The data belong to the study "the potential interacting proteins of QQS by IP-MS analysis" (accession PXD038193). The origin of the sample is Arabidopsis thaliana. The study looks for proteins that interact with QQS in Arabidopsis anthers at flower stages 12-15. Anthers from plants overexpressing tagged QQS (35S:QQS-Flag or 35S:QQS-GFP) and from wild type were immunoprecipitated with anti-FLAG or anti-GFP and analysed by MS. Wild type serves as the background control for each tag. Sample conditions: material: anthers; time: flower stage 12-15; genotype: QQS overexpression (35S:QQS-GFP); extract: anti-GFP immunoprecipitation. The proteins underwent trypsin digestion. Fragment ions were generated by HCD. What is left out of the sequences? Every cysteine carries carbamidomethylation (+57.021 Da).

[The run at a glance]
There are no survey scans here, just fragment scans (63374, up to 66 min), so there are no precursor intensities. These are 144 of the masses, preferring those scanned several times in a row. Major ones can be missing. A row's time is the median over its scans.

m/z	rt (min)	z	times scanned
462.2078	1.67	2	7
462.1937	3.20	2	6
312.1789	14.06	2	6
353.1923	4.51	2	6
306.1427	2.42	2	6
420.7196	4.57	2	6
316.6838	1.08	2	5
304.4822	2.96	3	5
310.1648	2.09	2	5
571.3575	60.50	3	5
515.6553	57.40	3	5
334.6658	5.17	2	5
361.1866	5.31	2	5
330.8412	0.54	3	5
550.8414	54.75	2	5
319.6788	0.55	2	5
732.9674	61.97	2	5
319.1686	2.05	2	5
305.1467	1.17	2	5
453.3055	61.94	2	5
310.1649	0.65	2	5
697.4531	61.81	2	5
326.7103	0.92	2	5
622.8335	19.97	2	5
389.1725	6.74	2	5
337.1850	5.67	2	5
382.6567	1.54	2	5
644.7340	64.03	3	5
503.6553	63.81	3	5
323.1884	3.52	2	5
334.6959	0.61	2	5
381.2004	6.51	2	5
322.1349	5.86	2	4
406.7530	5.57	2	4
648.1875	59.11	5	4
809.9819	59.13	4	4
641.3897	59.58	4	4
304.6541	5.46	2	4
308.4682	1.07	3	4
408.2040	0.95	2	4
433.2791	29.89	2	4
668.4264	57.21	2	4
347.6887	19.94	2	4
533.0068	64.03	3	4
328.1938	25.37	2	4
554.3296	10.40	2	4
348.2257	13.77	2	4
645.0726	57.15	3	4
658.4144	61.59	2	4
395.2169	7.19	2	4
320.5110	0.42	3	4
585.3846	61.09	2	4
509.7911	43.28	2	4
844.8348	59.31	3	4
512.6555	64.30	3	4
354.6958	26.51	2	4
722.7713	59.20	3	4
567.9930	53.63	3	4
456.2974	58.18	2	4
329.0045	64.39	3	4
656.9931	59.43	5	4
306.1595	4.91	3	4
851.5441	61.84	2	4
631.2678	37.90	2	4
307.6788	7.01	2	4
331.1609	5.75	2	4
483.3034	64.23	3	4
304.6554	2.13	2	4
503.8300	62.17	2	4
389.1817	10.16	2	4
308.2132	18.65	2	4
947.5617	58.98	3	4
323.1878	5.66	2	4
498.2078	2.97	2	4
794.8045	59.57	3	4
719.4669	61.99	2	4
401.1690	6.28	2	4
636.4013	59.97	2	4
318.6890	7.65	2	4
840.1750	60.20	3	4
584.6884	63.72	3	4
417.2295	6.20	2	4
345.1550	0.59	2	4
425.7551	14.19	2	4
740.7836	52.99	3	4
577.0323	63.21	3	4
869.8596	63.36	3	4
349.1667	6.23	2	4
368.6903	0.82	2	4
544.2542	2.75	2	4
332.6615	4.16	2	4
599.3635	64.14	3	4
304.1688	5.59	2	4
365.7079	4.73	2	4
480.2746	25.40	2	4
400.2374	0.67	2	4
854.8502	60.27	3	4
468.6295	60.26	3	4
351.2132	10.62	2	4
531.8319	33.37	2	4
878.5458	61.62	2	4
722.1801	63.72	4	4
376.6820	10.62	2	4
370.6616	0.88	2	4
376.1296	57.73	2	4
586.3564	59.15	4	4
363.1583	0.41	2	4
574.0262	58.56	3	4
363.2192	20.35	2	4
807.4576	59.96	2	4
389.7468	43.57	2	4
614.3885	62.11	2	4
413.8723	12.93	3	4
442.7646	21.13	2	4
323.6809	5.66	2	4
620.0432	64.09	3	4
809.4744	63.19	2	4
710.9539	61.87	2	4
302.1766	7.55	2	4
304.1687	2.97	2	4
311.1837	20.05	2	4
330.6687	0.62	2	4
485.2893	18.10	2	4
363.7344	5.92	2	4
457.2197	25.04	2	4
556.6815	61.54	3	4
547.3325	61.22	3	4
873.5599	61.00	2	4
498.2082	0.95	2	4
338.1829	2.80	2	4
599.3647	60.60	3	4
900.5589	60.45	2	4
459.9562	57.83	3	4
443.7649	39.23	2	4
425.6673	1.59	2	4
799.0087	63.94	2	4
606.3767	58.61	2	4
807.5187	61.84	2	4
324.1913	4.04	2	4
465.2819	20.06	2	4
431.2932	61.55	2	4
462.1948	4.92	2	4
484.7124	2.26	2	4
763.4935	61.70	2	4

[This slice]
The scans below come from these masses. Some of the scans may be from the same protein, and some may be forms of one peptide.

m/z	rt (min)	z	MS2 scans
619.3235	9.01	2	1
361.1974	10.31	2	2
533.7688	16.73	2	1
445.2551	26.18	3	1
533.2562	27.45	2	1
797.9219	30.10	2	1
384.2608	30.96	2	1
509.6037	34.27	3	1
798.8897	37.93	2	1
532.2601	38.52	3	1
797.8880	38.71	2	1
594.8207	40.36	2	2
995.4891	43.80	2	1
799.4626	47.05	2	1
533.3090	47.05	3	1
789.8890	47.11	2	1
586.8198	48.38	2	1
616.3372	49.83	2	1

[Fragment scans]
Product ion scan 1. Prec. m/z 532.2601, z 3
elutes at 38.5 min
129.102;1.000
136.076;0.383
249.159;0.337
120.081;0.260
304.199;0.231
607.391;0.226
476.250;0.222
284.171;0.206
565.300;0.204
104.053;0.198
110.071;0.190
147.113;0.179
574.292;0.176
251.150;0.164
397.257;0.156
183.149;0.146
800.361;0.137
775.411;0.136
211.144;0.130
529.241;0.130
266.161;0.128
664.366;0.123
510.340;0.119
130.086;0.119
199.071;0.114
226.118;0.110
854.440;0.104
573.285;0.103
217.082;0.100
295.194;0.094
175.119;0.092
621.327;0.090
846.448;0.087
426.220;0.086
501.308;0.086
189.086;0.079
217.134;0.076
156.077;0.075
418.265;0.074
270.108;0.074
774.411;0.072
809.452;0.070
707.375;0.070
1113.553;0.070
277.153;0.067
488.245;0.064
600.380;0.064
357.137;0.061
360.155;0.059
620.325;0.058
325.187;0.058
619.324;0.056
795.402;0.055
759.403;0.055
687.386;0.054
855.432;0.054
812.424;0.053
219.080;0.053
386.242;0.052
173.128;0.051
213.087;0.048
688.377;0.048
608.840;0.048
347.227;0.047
Peptide: LPSACVGDMVM(ox)ATVK
Reliability: 99%
Not ruled out: nothing close
From: Large ribosomal subunit protein uL14x/uL14z/uL14y (RPL23A, P49690)
Peak assignments: 104.053 imm(M), 129.102 y1-H2O, 130.086 y1-NH3, 147.113 y1, 183.149 a2, 211.144 b2, 347.227 y3, 418.265 y4, 529.241 b5, 565.300 y5, 664.366 y6, 795.402 y7, 800.361 b8

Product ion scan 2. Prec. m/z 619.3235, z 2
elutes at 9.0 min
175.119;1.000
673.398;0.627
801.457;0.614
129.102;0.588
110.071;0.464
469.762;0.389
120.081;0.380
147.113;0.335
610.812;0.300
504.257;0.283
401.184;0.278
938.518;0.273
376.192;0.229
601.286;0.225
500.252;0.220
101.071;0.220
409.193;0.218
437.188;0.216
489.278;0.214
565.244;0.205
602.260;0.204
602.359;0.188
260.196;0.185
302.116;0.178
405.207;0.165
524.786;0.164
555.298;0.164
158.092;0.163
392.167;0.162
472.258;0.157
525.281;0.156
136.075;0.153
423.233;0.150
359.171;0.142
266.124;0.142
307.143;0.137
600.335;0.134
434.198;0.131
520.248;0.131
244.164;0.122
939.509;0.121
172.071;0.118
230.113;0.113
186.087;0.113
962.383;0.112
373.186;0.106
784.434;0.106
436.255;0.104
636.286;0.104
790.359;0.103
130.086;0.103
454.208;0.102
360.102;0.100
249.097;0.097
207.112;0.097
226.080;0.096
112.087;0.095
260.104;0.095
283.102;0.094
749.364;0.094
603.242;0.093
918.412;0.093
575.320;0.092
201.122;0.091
Peptide: GNQHQALLSNR
Reliability: 99%
Not ruled out: nothing close
From: Protein HOTHEAD (HTH, Q9S746)
Peak assignments: 101.071 imm(Q), 110.071 imm(H), 112.087 imm(R-NH3), 158.092 y1-NH3, 172.071 b2, 175.119 y1, 201.122 internal-LS, 266.124 internal-QH, 283.102 b3-NH3, 359.171 y3-NH3, 376.192 y3, 409.193 a4, 437.188 b4, 469.762 y8^2+, 472.258 y4-NH3, 489.278 y4, 524.786 y9-H2O^2+, 525.281 y9-NH3^2+, 565.244 b5, 602.359 y5, 610.812 p-NH3^2+, 636.286 b6, 673.398 y6, 749.364 b7, 784.434 y7-NH3, 801.457 y7, 938.518 y8

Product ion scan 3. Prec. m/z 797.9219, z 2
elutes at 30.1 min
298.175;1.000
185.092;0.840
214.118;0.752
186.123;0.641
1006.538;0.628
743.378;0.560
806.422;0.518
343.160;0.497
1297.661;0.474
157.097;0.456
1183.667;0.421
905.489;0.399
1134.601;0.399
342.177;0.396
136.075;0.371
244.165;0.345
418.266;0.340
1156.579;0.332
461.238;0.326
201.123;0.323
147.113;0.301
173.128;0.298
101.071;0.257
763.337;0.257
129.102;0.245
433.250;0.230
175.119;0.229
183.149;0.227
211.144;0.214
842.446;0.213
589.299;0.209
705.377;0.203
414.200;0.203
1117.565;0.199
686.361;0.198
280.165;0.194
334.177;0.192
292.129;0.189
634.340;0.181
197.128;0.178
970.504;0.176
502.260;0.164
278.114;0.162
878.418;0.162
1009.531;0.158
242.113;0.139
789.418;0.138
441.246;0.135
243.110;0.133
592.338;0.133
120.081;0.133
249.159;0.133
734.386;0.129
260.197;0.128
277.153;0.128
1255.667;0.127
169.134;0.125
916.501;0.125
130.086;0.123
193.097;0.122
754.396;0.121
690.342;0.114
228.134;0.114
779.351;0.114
Peptide: SPIYQTVTATDGTIK
Reliability: 99%
Not ruled out: nothing close
From: Radical SAM superfamily protein (At2g39670, F4IVY6)
Peak assignments: 101.071 imm(Q), 129.102 y1-H2O, 130.086 y1-NH3, 136.075 imm(Y), 147.113 y1, 157.097 a2, 173.128 internal-TV-CO, 183.149 internal-PI-CO, 185.092 b2, 201.123 internal-TV, 211.144 internal-PI, 249.159 internal-IY-CO, 260.197 y2, 277.153 internal-IY, 280.165 b3-H2O, 292.129 internal-YQ, 298.175 b3, 418.266 y4, 461.238 b4, 589.299 b5, 634.340 y6, 690.342 b6, 705.377 y7, 754.396 y14^2+, 789.418 b7, 806.422 y8, 905.489 y9, 1006.538 y10, 1117.565 y11-NH3, 1134.601 y11, 1297.661 y12

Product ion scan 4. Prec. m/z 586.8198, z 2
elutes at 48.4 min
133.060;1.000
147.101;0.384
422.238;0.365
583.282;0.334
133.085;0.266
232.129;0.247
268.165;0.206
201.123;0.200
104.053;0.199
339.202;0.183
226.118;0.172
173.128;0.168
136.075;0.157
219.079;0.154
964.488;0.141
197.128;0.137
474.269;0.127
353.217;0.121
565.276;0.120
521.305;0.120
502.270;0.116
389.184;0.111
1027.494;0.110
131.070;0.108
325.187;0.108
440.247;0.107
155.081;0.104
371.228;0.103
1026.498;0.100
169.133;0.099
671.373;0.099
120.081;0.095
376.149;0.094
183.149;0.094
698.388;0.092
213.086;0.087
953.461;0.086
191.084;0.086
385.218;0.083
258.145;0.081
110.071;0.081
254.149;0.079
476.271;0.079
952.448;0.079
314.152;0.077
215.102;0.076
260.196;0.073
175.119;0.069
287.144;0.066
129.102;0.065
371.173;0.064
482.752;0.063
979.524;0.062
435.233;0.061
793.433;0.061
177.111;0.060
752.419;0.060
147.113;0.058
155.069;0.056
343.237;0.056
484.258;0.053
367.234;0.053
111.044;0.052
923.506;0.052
Peptide: MSLGLPVAATVN
Reliability: 99%
Not ruled out: nothing close
From: Large ribosomal subunit protein uL14x/uL14z/uL14y (RPL23A, P49690)
Peak assignments: 104.053 imm(M), 133.060 y1, 191.084 a2, 215.102 y2-NH3, 219.079 b2, 232.129 y2, 258.145 internal-SLG, 268.165 internal-GLP, 314.152 b3-H2O, 339.202 internal-PVAA, 367.234 internal-GLPV, 371.173 b4-H2O, 371.228 internal-SLGL, 389.184 b4, 440.247 internal-PVAAT, 484.258 b5-H2O, 502.270 b5, 671.373 y7, 698.388 b7, 923.506 b10-H2O

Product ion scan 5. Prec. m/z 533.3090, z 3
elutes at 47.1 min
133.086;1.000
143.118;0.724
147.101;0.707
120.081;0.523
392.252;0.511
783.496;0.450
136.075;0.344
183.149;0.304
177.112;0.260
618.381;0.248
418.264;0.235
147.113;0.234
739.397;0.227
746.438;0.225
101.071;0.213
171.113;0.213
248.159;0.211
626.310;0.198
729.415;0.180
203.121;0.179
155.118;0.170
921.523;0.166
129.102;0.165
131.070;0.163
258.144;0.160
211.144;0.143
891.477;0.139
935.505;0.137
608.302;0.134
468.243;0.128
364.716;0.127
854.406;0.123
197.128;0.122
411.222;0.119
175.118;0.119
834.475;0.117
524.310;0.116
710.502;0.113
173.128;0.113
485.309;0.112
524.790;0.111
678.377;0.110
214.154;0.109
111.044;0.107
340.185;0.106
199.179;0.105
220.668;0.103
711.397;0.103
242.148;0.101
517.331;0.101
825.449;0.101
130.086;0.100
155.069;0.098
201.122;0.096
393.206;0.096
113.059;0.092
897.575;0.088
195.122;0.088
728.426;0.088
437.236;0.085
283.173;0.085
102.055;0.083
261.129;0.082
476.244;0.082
Peptide: APIEQSLIQTVGITK
Reliability: 99%
Not ruled out: nothing close
From: Protein HOTHEAD (HTH, Q9S746)
Peak assignments: 101.071 imm(Q), 102.055 imm(E), 129.102 y1-H2O, 130.086 y1-NH3, 147.113 y1, 201.122 y4-NH3^2+, 248.159 y2, 258.144 internal-TVG, 340.185 internal-PIE, 364.716 y7-H2O^2+, 411.222 b4, 418.264 y4, 468.243 internal-PIEQ, 517.331 y5, 608.302 b6-H2O, 618.381 y6, 626.310 b6, 711.397 a7, 728.426 y7-H2O, 729.415 y7-NH3, 739.397 b7, 746.438 y7, 834.475 b8-H2O

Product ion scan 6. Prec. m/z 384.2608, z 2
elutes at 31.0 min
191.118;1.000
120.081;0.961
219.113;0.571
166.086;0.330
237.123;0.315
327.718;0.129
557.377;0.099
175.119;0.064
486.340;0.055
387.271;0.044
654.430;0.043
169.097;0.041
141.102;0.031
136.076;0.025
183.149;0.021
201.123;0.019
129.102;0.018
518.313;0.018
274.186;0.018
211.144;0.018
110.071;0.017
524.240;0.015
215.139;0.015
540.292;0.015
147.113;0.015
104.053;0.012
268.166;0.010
Peptide: LPAVIVR
Reliability: 90%
Not ruled out: nothing close
From: Large ribosomal subunit protein uL14x/uL14z/uL14y (RPL23A, P49690)
Peak assignments: 175.119 y1, 183.149 a2, 211.144 b2, 274.186 y2, 327.718 y6^2+, 387.271 y3, 486.340 y4, 557.377 y5, 654.430 y6

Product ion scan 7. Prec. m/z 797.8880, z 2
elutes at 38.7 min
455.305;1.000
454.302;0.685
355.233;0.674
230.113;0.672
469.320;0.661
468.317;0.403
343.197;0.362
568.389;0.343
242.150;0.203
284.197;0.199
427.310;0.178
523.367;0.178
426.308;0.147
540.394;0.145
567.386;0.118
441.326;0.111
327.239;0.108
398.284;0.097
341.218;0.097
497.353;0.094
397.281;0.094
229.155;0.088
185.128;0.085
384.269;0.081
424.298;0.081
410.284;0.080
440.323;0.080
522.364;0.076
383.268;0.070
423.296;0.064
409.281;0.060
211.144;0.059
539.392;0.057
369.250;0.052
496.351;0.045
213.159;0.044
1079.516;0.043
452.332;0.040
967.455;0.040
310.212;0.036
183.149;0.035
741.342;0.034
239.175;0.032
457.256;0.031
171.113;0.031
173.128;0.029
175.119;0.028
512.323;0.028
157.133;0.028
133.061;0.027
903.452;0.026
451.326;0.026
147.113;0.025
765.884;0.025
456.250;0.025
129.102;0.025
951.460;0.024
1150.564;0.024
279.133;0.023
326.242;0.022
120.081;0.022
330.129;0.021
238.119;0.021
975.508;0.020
Peptide: LPSACVGDMVM(ox)ATVK
Reliability: 50%
Not ruled out: LPSACVGDM(ox)VMATVK 40%
Too few site-determining ions to place the modification firmly.
From: Large ribosomal subunit protein uL14x/uL14z/uL14y (RPL23A, P49690)
Peak assignments, taking the likeliest candidate: 129.102 y1-H2O, 147.113 y1, 183.149 a2, 211.144 b2, 229.155 y2-NH3, 741.342 y14^2+, 765.884 p-CH4SO^2+, 967.455 y9

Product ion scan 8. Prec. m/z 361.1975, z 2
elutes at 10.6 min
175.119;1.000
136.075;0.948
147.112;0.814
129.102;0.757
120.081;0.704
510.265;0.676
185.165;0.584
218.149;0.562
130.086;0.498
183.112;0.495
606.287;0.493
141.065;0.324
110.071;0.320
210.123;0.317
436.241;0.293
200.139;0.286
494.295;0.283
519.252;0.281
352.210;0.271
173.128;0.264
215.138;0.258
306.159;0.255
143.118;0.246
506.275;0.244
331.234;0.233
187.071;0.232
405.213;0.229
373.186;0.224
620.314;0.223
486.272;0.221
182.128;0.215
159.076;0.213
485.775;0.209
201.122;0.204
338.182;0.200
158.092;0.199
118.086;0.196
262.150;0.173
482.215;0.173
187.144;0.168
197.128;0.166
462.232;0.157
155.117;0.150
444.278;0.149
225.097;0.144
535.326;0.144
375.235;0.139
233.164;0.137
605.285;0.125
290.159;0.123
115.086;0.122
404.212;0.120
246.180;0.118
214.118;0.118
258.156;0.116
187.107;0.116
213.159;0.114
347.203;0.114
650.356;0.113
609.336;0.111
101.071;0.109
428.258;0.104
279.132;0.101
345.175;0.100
Peptide: ADAAFVK
Reliability: 95%
Not ruled out: nothing close
From: Protein HOTHEAD (HTH, Q9S746)
Peak assignments: 120.081 imm(F), 129.102 y1-H2O, 130.086 y1-NH3, 147.112 y1, 159.076 a2, 187.071 b2, 246.180 y2, 375.235 y3-H2O, 535.326 y5

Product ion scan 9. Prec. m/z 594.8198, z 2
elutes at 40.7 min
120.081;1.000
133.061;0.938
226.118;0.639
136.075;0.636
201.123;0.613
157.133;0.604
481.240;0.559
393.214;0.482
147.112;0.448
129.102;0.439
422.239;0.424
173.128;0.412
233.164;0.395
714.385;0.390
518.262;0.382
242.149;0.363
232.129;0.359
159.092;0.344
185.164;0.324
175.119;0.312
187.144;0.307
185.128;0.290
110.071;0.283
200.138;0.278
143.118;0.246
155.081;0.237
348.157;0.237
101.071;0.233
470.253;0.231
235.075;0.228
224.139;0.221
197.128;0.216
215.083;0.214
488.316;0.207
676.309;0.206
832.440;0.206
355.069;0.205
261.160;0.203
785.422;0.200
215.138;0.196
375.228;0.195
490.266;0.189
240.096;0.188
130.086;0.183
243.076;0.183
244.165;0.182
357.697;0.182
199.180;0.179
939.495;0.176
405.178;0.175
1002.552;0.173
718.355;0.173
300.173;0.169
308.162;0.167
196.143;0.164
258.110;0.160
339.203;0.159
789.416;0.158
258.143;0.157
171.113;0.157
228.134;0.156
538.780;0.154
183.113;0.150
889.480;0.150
Against scan 4, the neutral mass is about 16.00 Da heavier. Shared peaks include scan 4's y1 and y2. Shifted by that mass: that scan's b2 to 235.075, b4 to 405.178, b5 to 518.262, b7 to 714.385.
Peptide: M(ox)SLGLPVAATVN
Reliability: 99%
Not ruled out: nothing close
From: Large ribosomal subunit protein uL14x/uL14z/uL14y (RPL23A, P49690)
Peak assignments: 133.061 y1, 232.129 y2, 235.075 b2, 348.157 b3, 405.178 b4, 490.266 a5, 518.262 b5, 714.385 b7, 785.422 b8, 939.495 b10-H2O

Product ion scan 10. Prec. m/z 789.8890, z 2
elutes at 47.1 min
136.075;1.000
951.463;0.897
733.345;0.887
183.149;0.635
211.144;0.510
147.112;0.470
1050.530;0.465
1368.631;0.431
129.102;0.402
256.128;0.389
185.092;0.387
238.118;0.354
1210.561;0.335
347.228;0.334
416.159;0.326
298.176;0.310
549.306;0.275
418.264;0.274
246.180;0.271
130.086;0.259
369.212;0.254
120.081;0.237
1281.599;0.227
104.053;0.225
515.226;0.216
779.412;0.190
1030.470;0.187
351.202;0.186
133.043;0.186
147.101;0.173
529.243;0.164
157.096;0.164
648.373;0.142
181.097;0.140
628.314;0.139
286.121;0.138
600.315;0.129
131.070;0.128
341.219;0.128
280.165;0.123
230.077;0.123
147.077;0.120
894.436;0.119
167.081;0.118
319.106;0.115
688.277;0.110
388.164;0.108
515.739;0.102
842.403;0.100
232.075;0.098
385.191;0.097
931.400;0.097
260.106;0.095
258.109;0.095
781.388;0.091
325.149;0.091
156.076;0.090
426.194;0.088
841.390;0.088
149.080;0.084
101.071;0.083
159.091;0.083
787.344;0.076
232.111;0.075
Against scan 1, the neutral mass is about 16.00 Da lighter. The peaks in common include that scan's b2, b5, y1, y3 and y4. Shifted by that mass: that scan's y5 to 549.306, y6 to 648.373, y7 to 779.412.
Peptide: LPSACVGDMVMATVK
Reliability: 99%
Not ruled out: nothing close
From: Large ribosomal subunit protein uL14x/uL14z/uL14y (RPL23A, P49690)
Peak assignments: 104.053 imm(M), 129.102 y1-H2O, 130.086 y1-NH3, 133.043 imm(C(cam)), 147.112 y1, 157.096 internal-VG, 167.081 internal-PS-H2O, 183.149 a2, 185.092 internal-PS, 211.144 b2, 232.075 internal-AC, 232.111 internal-CV-CO, 238.118 internal-PSA-H2O, 246.180 y2, 256.128 internal-PSA, 260.106 internal-CV, 280.165 b3-H2O, 298.176 b3, 319.106 internal-SAC, 341.219 a4, 347.228 y3, 351.202 b4-H2O, 369.212 b4, 388.164 internal-ACVG, 416.159 internal-PSAC, 418.264 y4, 515.226 internal-PSACV, 529.243 b5, 549.306 y5, 600.315 a6, 628.314 b6, 648.373 y6, 733.345 y14^2+, 779.412 y7, 894.436 y8, 931.400 b9, 951.463 y9, 1030.470 b10, 1050.530 y10, 1210.561 y11, 1281.599 y12, 1368.631 y13

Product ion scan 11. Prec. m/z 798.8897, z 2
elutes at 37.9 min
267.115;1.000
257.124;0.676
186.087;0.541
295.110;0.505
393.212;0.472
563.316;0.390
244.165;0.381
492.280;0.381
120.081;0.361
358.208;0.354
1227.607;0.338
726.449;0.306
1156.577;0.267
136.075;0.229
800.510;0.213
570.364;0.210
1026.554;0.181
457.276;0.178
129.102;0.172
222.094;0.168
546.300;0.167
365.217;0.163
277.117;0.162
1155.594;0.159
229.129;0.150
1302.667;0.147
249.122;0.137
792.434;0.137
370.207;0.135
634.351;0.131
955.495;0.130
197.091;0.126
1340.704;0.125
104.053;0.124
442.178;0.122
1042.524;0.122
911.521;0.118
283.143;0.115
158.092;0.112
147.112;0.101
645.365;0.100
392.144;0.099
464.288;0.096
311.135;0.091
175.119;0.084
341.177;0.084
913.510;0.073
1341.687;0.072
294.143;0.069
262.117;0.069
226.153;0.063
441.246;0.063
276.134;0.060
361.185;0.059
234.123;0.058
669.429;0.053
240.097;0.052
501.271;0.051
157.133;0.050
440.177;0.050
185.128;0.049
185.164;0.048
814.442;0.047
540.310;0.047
Peptide: MYFEDNAGVIVNPK
Reliability: 99%
Not ruled out: nothing close
From: Large ribosomal subunit protein uL14x/uL14z/uL14y (RPL23A, P49690)
Peak assignments: 104.053 imm(M), 120.081 imm(F), 129.102 y1-H2O, 136.075 imm(Y), 147.112 y1, 226.153 y2-H2O, 244.165 y2, 267.115 a2, 295.110 b2, 341.177 y3-NH3, 358.208 y3, 392.144 internal-FED, 440.177 internal-YFE, 442.178 b3, 457.276 y4, 570.364 y5, 669.429 y6, 726.449 y7, 911.521 y9, 1026.554 y10, 1155.594 y11, 1302.667 y12

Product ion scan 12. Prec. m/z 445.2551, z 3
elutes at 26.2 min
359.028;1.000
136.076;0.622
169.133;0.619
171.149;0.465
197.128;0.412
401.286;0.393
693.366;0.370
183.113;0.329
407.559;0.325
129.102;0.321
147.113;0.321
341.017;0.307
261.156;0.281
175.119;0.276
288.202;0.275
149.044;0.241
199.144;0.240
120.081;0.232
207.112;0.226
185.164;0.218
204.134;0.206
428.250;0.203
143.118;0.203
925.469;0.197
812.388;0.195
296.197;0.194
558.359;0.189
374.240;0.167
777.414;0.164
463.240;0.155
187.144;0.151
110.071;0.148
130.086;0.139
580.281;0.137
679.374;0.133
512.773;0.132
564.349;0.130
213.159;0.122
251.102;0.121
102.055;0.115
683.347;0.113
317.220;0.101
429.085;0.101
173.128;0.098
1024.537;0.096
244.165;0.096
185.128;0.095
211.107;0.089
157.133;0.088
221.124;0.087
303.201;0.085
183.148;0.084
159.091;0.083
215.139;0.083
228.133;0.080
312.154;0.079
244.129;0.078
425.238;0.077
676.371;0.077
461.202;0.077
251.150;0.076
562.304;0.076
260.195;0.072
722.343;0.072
Peptide: IPVVLENEHVGK
Reliability: 99%
Not ruled out: nothing close
From: Protein HOTHEAD (HTH, Q9S746)
Peak assignments: 102.055 imm(E), 110.071 imm(H), 129.102 y1-H2O, 130.086 y1-NH3, 147.113 y1, 183.148 a2, 204.134 y2, 303.201 y3, 407.559 y11^3+, 463.240 y8^2+, 512.773 y9^2+, 562.304 y10^2+, 683.347 y6, 812.388 y7, 925.469 y8, 1024.537 y9

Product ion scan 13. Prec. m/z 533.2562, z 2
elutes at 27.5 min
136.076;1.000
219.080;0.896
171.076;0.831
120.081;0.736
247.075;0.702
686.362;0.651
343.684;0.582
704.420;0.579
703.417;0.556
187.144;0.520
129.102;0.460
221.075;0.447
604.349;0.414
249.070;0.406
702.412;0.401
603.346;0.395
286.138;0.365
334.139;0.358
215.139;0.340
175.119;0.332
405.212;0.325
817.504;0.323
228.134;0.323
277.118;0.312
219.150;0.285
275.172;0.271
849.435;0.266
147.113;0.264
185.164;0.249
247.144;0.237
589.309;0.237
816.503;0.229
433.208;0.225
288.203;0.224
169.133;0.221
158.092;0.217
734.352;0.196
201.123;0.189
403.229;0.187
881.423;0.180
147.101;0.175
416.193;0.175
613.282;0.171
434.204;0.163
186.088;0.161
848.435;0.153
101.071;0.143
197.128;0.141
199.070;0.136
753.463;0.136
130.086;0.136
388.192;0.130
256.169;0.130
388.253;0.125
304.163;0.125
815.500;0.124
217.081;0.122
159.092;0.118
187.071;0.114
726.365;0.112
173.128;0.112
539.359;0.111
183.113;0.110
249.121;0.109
Peptide: ESYPWVER
Reliability: 95%
Not ruled out: nothing close
From: Protein HOTHEAD (HTH, Q9S746)
Peak assignments: 136.076 imm(Y), 158.092 y1-NH3, 159.092 imm(W), 175.119 y1, 199.070 b2-H2O, 217.081 b2, 304.163 y2, 343.684 y5^2+, 403.229 y3, 589.309 y4, 686.362 y5

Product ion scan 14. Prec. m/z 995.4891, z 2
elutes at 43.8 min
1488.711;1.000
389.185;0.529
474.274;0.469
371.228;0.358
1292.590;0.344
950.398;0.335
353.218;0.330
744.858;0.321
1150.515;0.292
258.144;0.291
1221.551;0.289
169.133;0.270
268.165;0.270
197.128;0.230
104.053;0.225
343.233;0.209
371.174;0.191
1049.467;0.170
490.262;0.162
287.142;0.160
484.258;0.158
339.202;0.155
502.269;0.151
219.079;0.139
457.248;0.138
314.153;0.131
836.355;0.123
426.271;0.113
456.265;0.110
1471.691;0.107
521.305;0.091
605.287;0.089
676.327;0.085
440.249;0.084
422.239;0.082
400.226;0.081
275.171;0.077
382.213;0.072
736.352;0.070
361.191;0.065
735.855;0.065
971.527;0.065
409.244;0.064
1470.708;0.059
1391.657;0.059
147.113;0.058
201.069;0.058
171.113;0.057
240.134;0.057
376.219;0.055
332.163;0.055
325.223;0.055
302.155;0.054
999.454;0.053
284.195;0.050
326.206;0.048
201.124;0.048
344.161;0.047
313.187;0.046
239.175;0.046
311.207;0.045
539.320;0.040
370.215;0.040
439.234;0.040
Relative to scan 4, this peptide measures about 817.34 Da heavier. The peaks in common include that scan's b2, b4 and b5. Moved by the same mass: that scan's y1 to 950.398 (y9 here), y2 to 1049.467 (y10 here), y7 to 1488.711 (y15 here).
Peptide: MSLGLPVAATVNCADNTGAK
Reliability: 99%
Not ruled out: nothing close
From: Large ribosomal subunit protein uL14x/uL14z/uL14y (RPL23A, P49690)
Peak assignments: 104.053 imm(M), 147.113 y1, 169.133 internal-PV-CO, 171.113 internal-LG, 197.128 internal-PV, 201.069 b2-H2O, 201.124 y2-NH3, 219.079 b2, 258.144 y3-NH3, 268.165 internal-GLP, 275.171 y3, 284.195 internal-LGL, 314.153 b3-H2O, 332.163 b3, 339.202 internal-PVAA, 361.191 a4, 371.174 b4-H2O, 371.228 internal-SLGL, 376.219 y4, 389.185 b4, 440.249 internal-PVAAT, 474.274 a5, 484.258 b5-H2O, 490.262 y5, 502.269 b5, 539.320 internal-PVAATV, 605.287 y6, 676.327 y7, 735.855 y15-H2O^2+, 736.352 y15-NH3^2+, 744.858 y15^2+, 836.355 y8, 950.398 y9, 1049.467 y10, 1150.515 y11, 1221.551 y12, 1292.590 y13, 1391.657 y14, 1470.708 y15-H2O, 1471.691 y15-NH3, 1488.711 y15

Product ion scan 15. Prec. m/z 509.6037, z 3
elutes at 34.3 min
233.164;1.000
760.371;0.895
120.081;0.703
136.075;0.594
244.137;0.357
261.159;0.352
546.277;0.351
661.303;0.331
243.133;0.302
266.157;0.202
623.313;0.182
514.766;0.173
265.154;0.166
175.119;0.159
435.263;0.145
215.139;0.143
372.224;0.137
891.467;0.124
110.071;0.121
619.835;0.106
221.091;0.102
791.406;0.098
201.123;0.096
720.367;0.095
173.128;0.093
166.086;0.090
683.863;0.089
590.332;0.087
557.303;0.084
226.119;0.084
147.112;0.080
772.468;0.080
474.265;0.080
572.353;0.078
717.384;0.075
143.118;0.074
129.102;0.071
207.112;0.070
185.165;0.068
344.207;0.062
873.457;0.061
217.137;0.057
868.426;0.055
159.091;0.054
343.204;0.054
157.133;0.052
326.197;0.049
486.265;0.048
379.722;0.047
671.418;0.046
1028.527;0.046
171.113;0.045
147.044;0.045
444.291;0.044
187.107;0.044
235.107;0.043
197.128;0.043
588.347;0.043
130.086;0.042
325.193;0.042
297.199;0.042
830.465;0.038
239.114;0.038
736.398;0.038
Peptide: HTAAELLAYANPQK
Reliability: 99%
Not ruled out: nothing close
From: Protein HOTHEAD (HTH, Q9S746)
Peak assignments: 110.071 imm(H), 129.102 y1-H2O, 130.086 y1-NH3, 136.075 imm(Y), 147.112 y1, 239.114 b2, 372.224 y3, 486.265 y4, 557.303 y5, 623.313 b6, 720.367 y6, 736.398 b7, 791.406 y7
Further peaks fit a co-eluting peptide: FPTVQGIVR/2 at m/z 508.80, with 175.119 y1, 444.291 y4, 572.353 y5, 671.418 y6, 772.468 y7

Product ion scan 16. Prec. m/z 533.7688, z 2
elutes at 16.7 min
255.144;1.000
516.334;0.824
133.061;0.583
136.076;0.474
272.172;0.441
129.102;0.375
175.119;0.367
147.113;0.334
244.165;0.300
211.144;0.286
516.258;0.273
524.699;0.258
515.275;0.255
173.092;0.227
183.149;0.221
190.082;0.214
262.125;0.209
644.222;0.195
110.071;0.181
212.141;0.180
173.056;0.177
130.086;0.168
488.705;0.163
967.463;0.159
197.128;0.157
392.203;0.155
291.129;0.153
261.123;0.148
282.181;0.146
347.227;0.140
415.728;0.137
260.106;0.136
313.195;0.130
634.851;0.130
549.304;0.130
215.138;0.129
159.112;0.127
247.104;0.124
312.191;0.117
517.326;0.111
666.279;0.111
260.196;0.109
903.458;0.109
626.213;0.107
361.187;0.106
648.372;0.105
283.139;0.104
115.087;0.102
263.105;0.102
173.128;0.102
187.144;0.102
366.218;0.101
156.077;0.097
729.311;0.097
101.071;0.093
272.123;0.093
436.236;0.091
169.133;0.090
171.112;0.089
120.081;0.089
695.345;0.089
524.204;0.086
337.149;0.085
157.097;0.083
Compared with scan 1, the neutral mass is about 528.24 Da lighter. Shared peaks include that scan's y1 and y3. Moved by the same mass: scan 1's b8 to 272.123 (b3 here).
Peptide: VGDM(ox)VMATVK
Reliability: 90%
Not ruled out: nothing close
From: Large ribosomal subunit protein uL14x/uL14z/uL14y (RPL23A, P49690)
Peak assignments: 129.102 a2, 130.086 y1-NH3, 147.113 y1, 157.097 b2, 272.123 b3, 347.227 y3, 549.304 y5, 648.372 y6, 903.458 y9-CH4SO, 967.463 y9

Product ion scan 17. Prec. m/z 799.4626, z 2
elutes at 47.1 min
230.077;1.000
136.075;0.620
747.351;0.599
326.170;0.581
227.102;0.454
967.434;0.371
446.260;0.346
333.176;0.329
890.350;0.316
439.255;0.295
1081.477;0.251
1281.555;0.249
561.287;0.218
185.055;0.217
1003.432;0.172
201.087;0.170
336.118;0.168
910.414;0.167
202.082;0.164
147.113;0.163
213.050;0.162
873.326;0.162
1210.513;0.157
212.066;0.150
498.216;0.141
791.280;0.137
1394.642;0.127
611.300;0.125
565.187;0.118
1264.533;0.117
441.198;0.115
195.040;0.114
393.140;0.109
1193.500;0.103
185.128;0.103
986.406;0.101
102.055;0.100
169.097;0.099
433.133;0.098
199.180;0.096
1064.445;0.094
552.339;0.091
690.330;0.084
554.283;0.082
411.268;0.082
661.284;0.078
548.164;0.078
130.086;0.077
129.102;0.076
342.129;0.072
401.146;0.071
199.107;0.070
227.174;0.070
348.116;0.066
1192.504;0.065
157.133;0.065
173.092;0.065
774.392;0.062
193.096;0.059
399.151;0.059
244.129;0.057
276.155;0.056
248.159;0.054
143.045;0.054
Peptide: APIEQSLIQTVGITK
Reliability: 55%
Not ruled out: anything else 45%
From: Protein HOTHEAD (HTH, Q9S746), if the peptide is right
Peak assignments: 102.055 imm(E), 129.102 y1-H2O, 130.086 y1-NH3, 147.113 y1, 169.097 b2, 248.159 y2
Further peaks fit a co-eluting peptide: DNYGDPEVIIAENGYGEDLGEK/3 at m/z 799.70, with 230.077 b2, 276.155 y2, 333.176 y3, 393.140 b3, 446.260 y4, 561.287 y5, 565.187 b5, 690.330 y6, 747.351 y7, 791.280 b7, 890.350 b8, 910.414 y8, 967.434 y9, 1003.432 b9, 1081.477 y10, 1281.555 y12, 1394.642 y13

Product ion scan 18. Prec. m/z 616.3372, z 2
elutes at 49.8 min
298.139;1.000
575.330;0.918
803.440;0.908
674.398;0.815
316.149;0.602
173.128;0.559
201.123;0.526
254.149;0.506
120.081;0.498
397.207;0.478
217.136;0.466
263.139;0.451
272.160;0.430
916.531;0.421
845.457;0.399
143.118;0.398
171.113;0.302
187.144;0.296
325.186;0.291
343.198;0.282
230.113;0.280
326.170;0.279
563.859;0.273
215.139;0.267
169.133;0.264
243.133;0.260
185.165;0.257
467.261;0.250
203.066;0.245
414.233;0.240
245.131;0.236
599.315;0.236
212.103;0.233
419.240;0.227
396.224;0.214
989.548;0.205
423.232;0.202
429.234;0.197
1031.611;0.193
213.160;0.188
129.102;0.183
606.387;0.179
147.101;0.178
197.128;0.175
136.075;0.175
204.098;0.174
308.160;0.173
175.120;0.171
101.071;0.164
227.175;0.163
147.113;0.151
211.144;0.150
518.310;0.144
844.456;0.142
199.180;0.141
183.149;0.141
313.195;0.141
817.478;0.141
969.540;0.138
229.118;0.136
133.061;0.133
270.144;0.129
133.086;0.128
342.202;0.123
Peptide: DSLLEVGVRPF
Reliability: 99%
Not ruled out: nothing close
From: Protein HOTHEAD (HTH, Q9S746)
Peak assignments: 120.081 imm(F), 203.066 b2, 263.139 y2, 298.139 b3-H2O, 313.195 internal-GVR, 316.149 b3, 342.202 internal-LEV, 419.240 y3, 429.234 b4, 518.310 y4, 575.330 y5, 674.398 y6, 803.440 y7, 916.531 y8, 969.540 b9

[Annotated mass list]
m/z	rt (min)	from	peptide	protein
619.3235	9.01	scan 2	GNQHQALLSNR	HTH
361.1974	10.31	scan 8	ADAAFVK	HTH
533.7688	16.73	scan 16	VGDM(ox)VMATVK	RPL23A
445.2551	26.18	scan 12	IPVVLENEHVGK	HTH
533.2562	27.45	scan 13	ESYPWVER	HTH
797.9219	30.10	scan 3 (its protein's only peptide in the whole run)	SPIYQTVTATDGTIK	Radical SAM superfamily protein (F4IVY6) (rests on one peptide)
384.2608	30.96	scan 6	LPAVIVR	RPL23A
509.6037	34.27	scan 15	HTAAELLAYANPQK	HTH
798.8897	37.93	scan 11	MYFEDNAGVIVNPK	RPL23A
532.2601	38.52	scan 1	LPSACVGDMVM(ox)ATVK	RPL23A
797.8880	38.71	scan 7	LPSACVGDMVM(ox)ATVK (site uncertain)	RPL23A
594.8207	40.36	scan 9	M(ox)SLGLPVAATVN	RPL23A
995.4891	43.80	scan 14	MSLGLPVAATVNCADNTGAK	RPL23A
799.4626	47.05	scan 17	APIEQSLIQTVGITK (uncertain)	HTH, if the peptide is right
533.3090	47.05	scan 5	APIEQSLIQTVGITK	HTH
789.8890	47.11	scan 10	LPSACVGDMVMATVK	RPL23A
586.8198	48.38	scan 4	MSLGLPVAATVN	RPL23A
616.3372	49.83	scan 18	DSLLEVGVRPF	HTH

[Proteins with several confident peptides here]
- Scans 1, 4, 6, 7, 9, 10, 11, 14 and 16: 6 peptides of Large ribosomal subunit protein uL14x/uL14z/uL14y (RPL23A, P49690). These scans cover residues 16-35, 52-66, 77-83 and 96-109 of its 140 residues.
- Scans 2, 5, 8, 12, 13, 15 and 18: 7 peptides of Protein HOTHEAD (HTH, Q9S746). These scans cover residues 152-158, 169-176, 193-203, 228-241, 274-284, 318-329 and 345-359 of its 594 residues. Scan 17 may belong here too.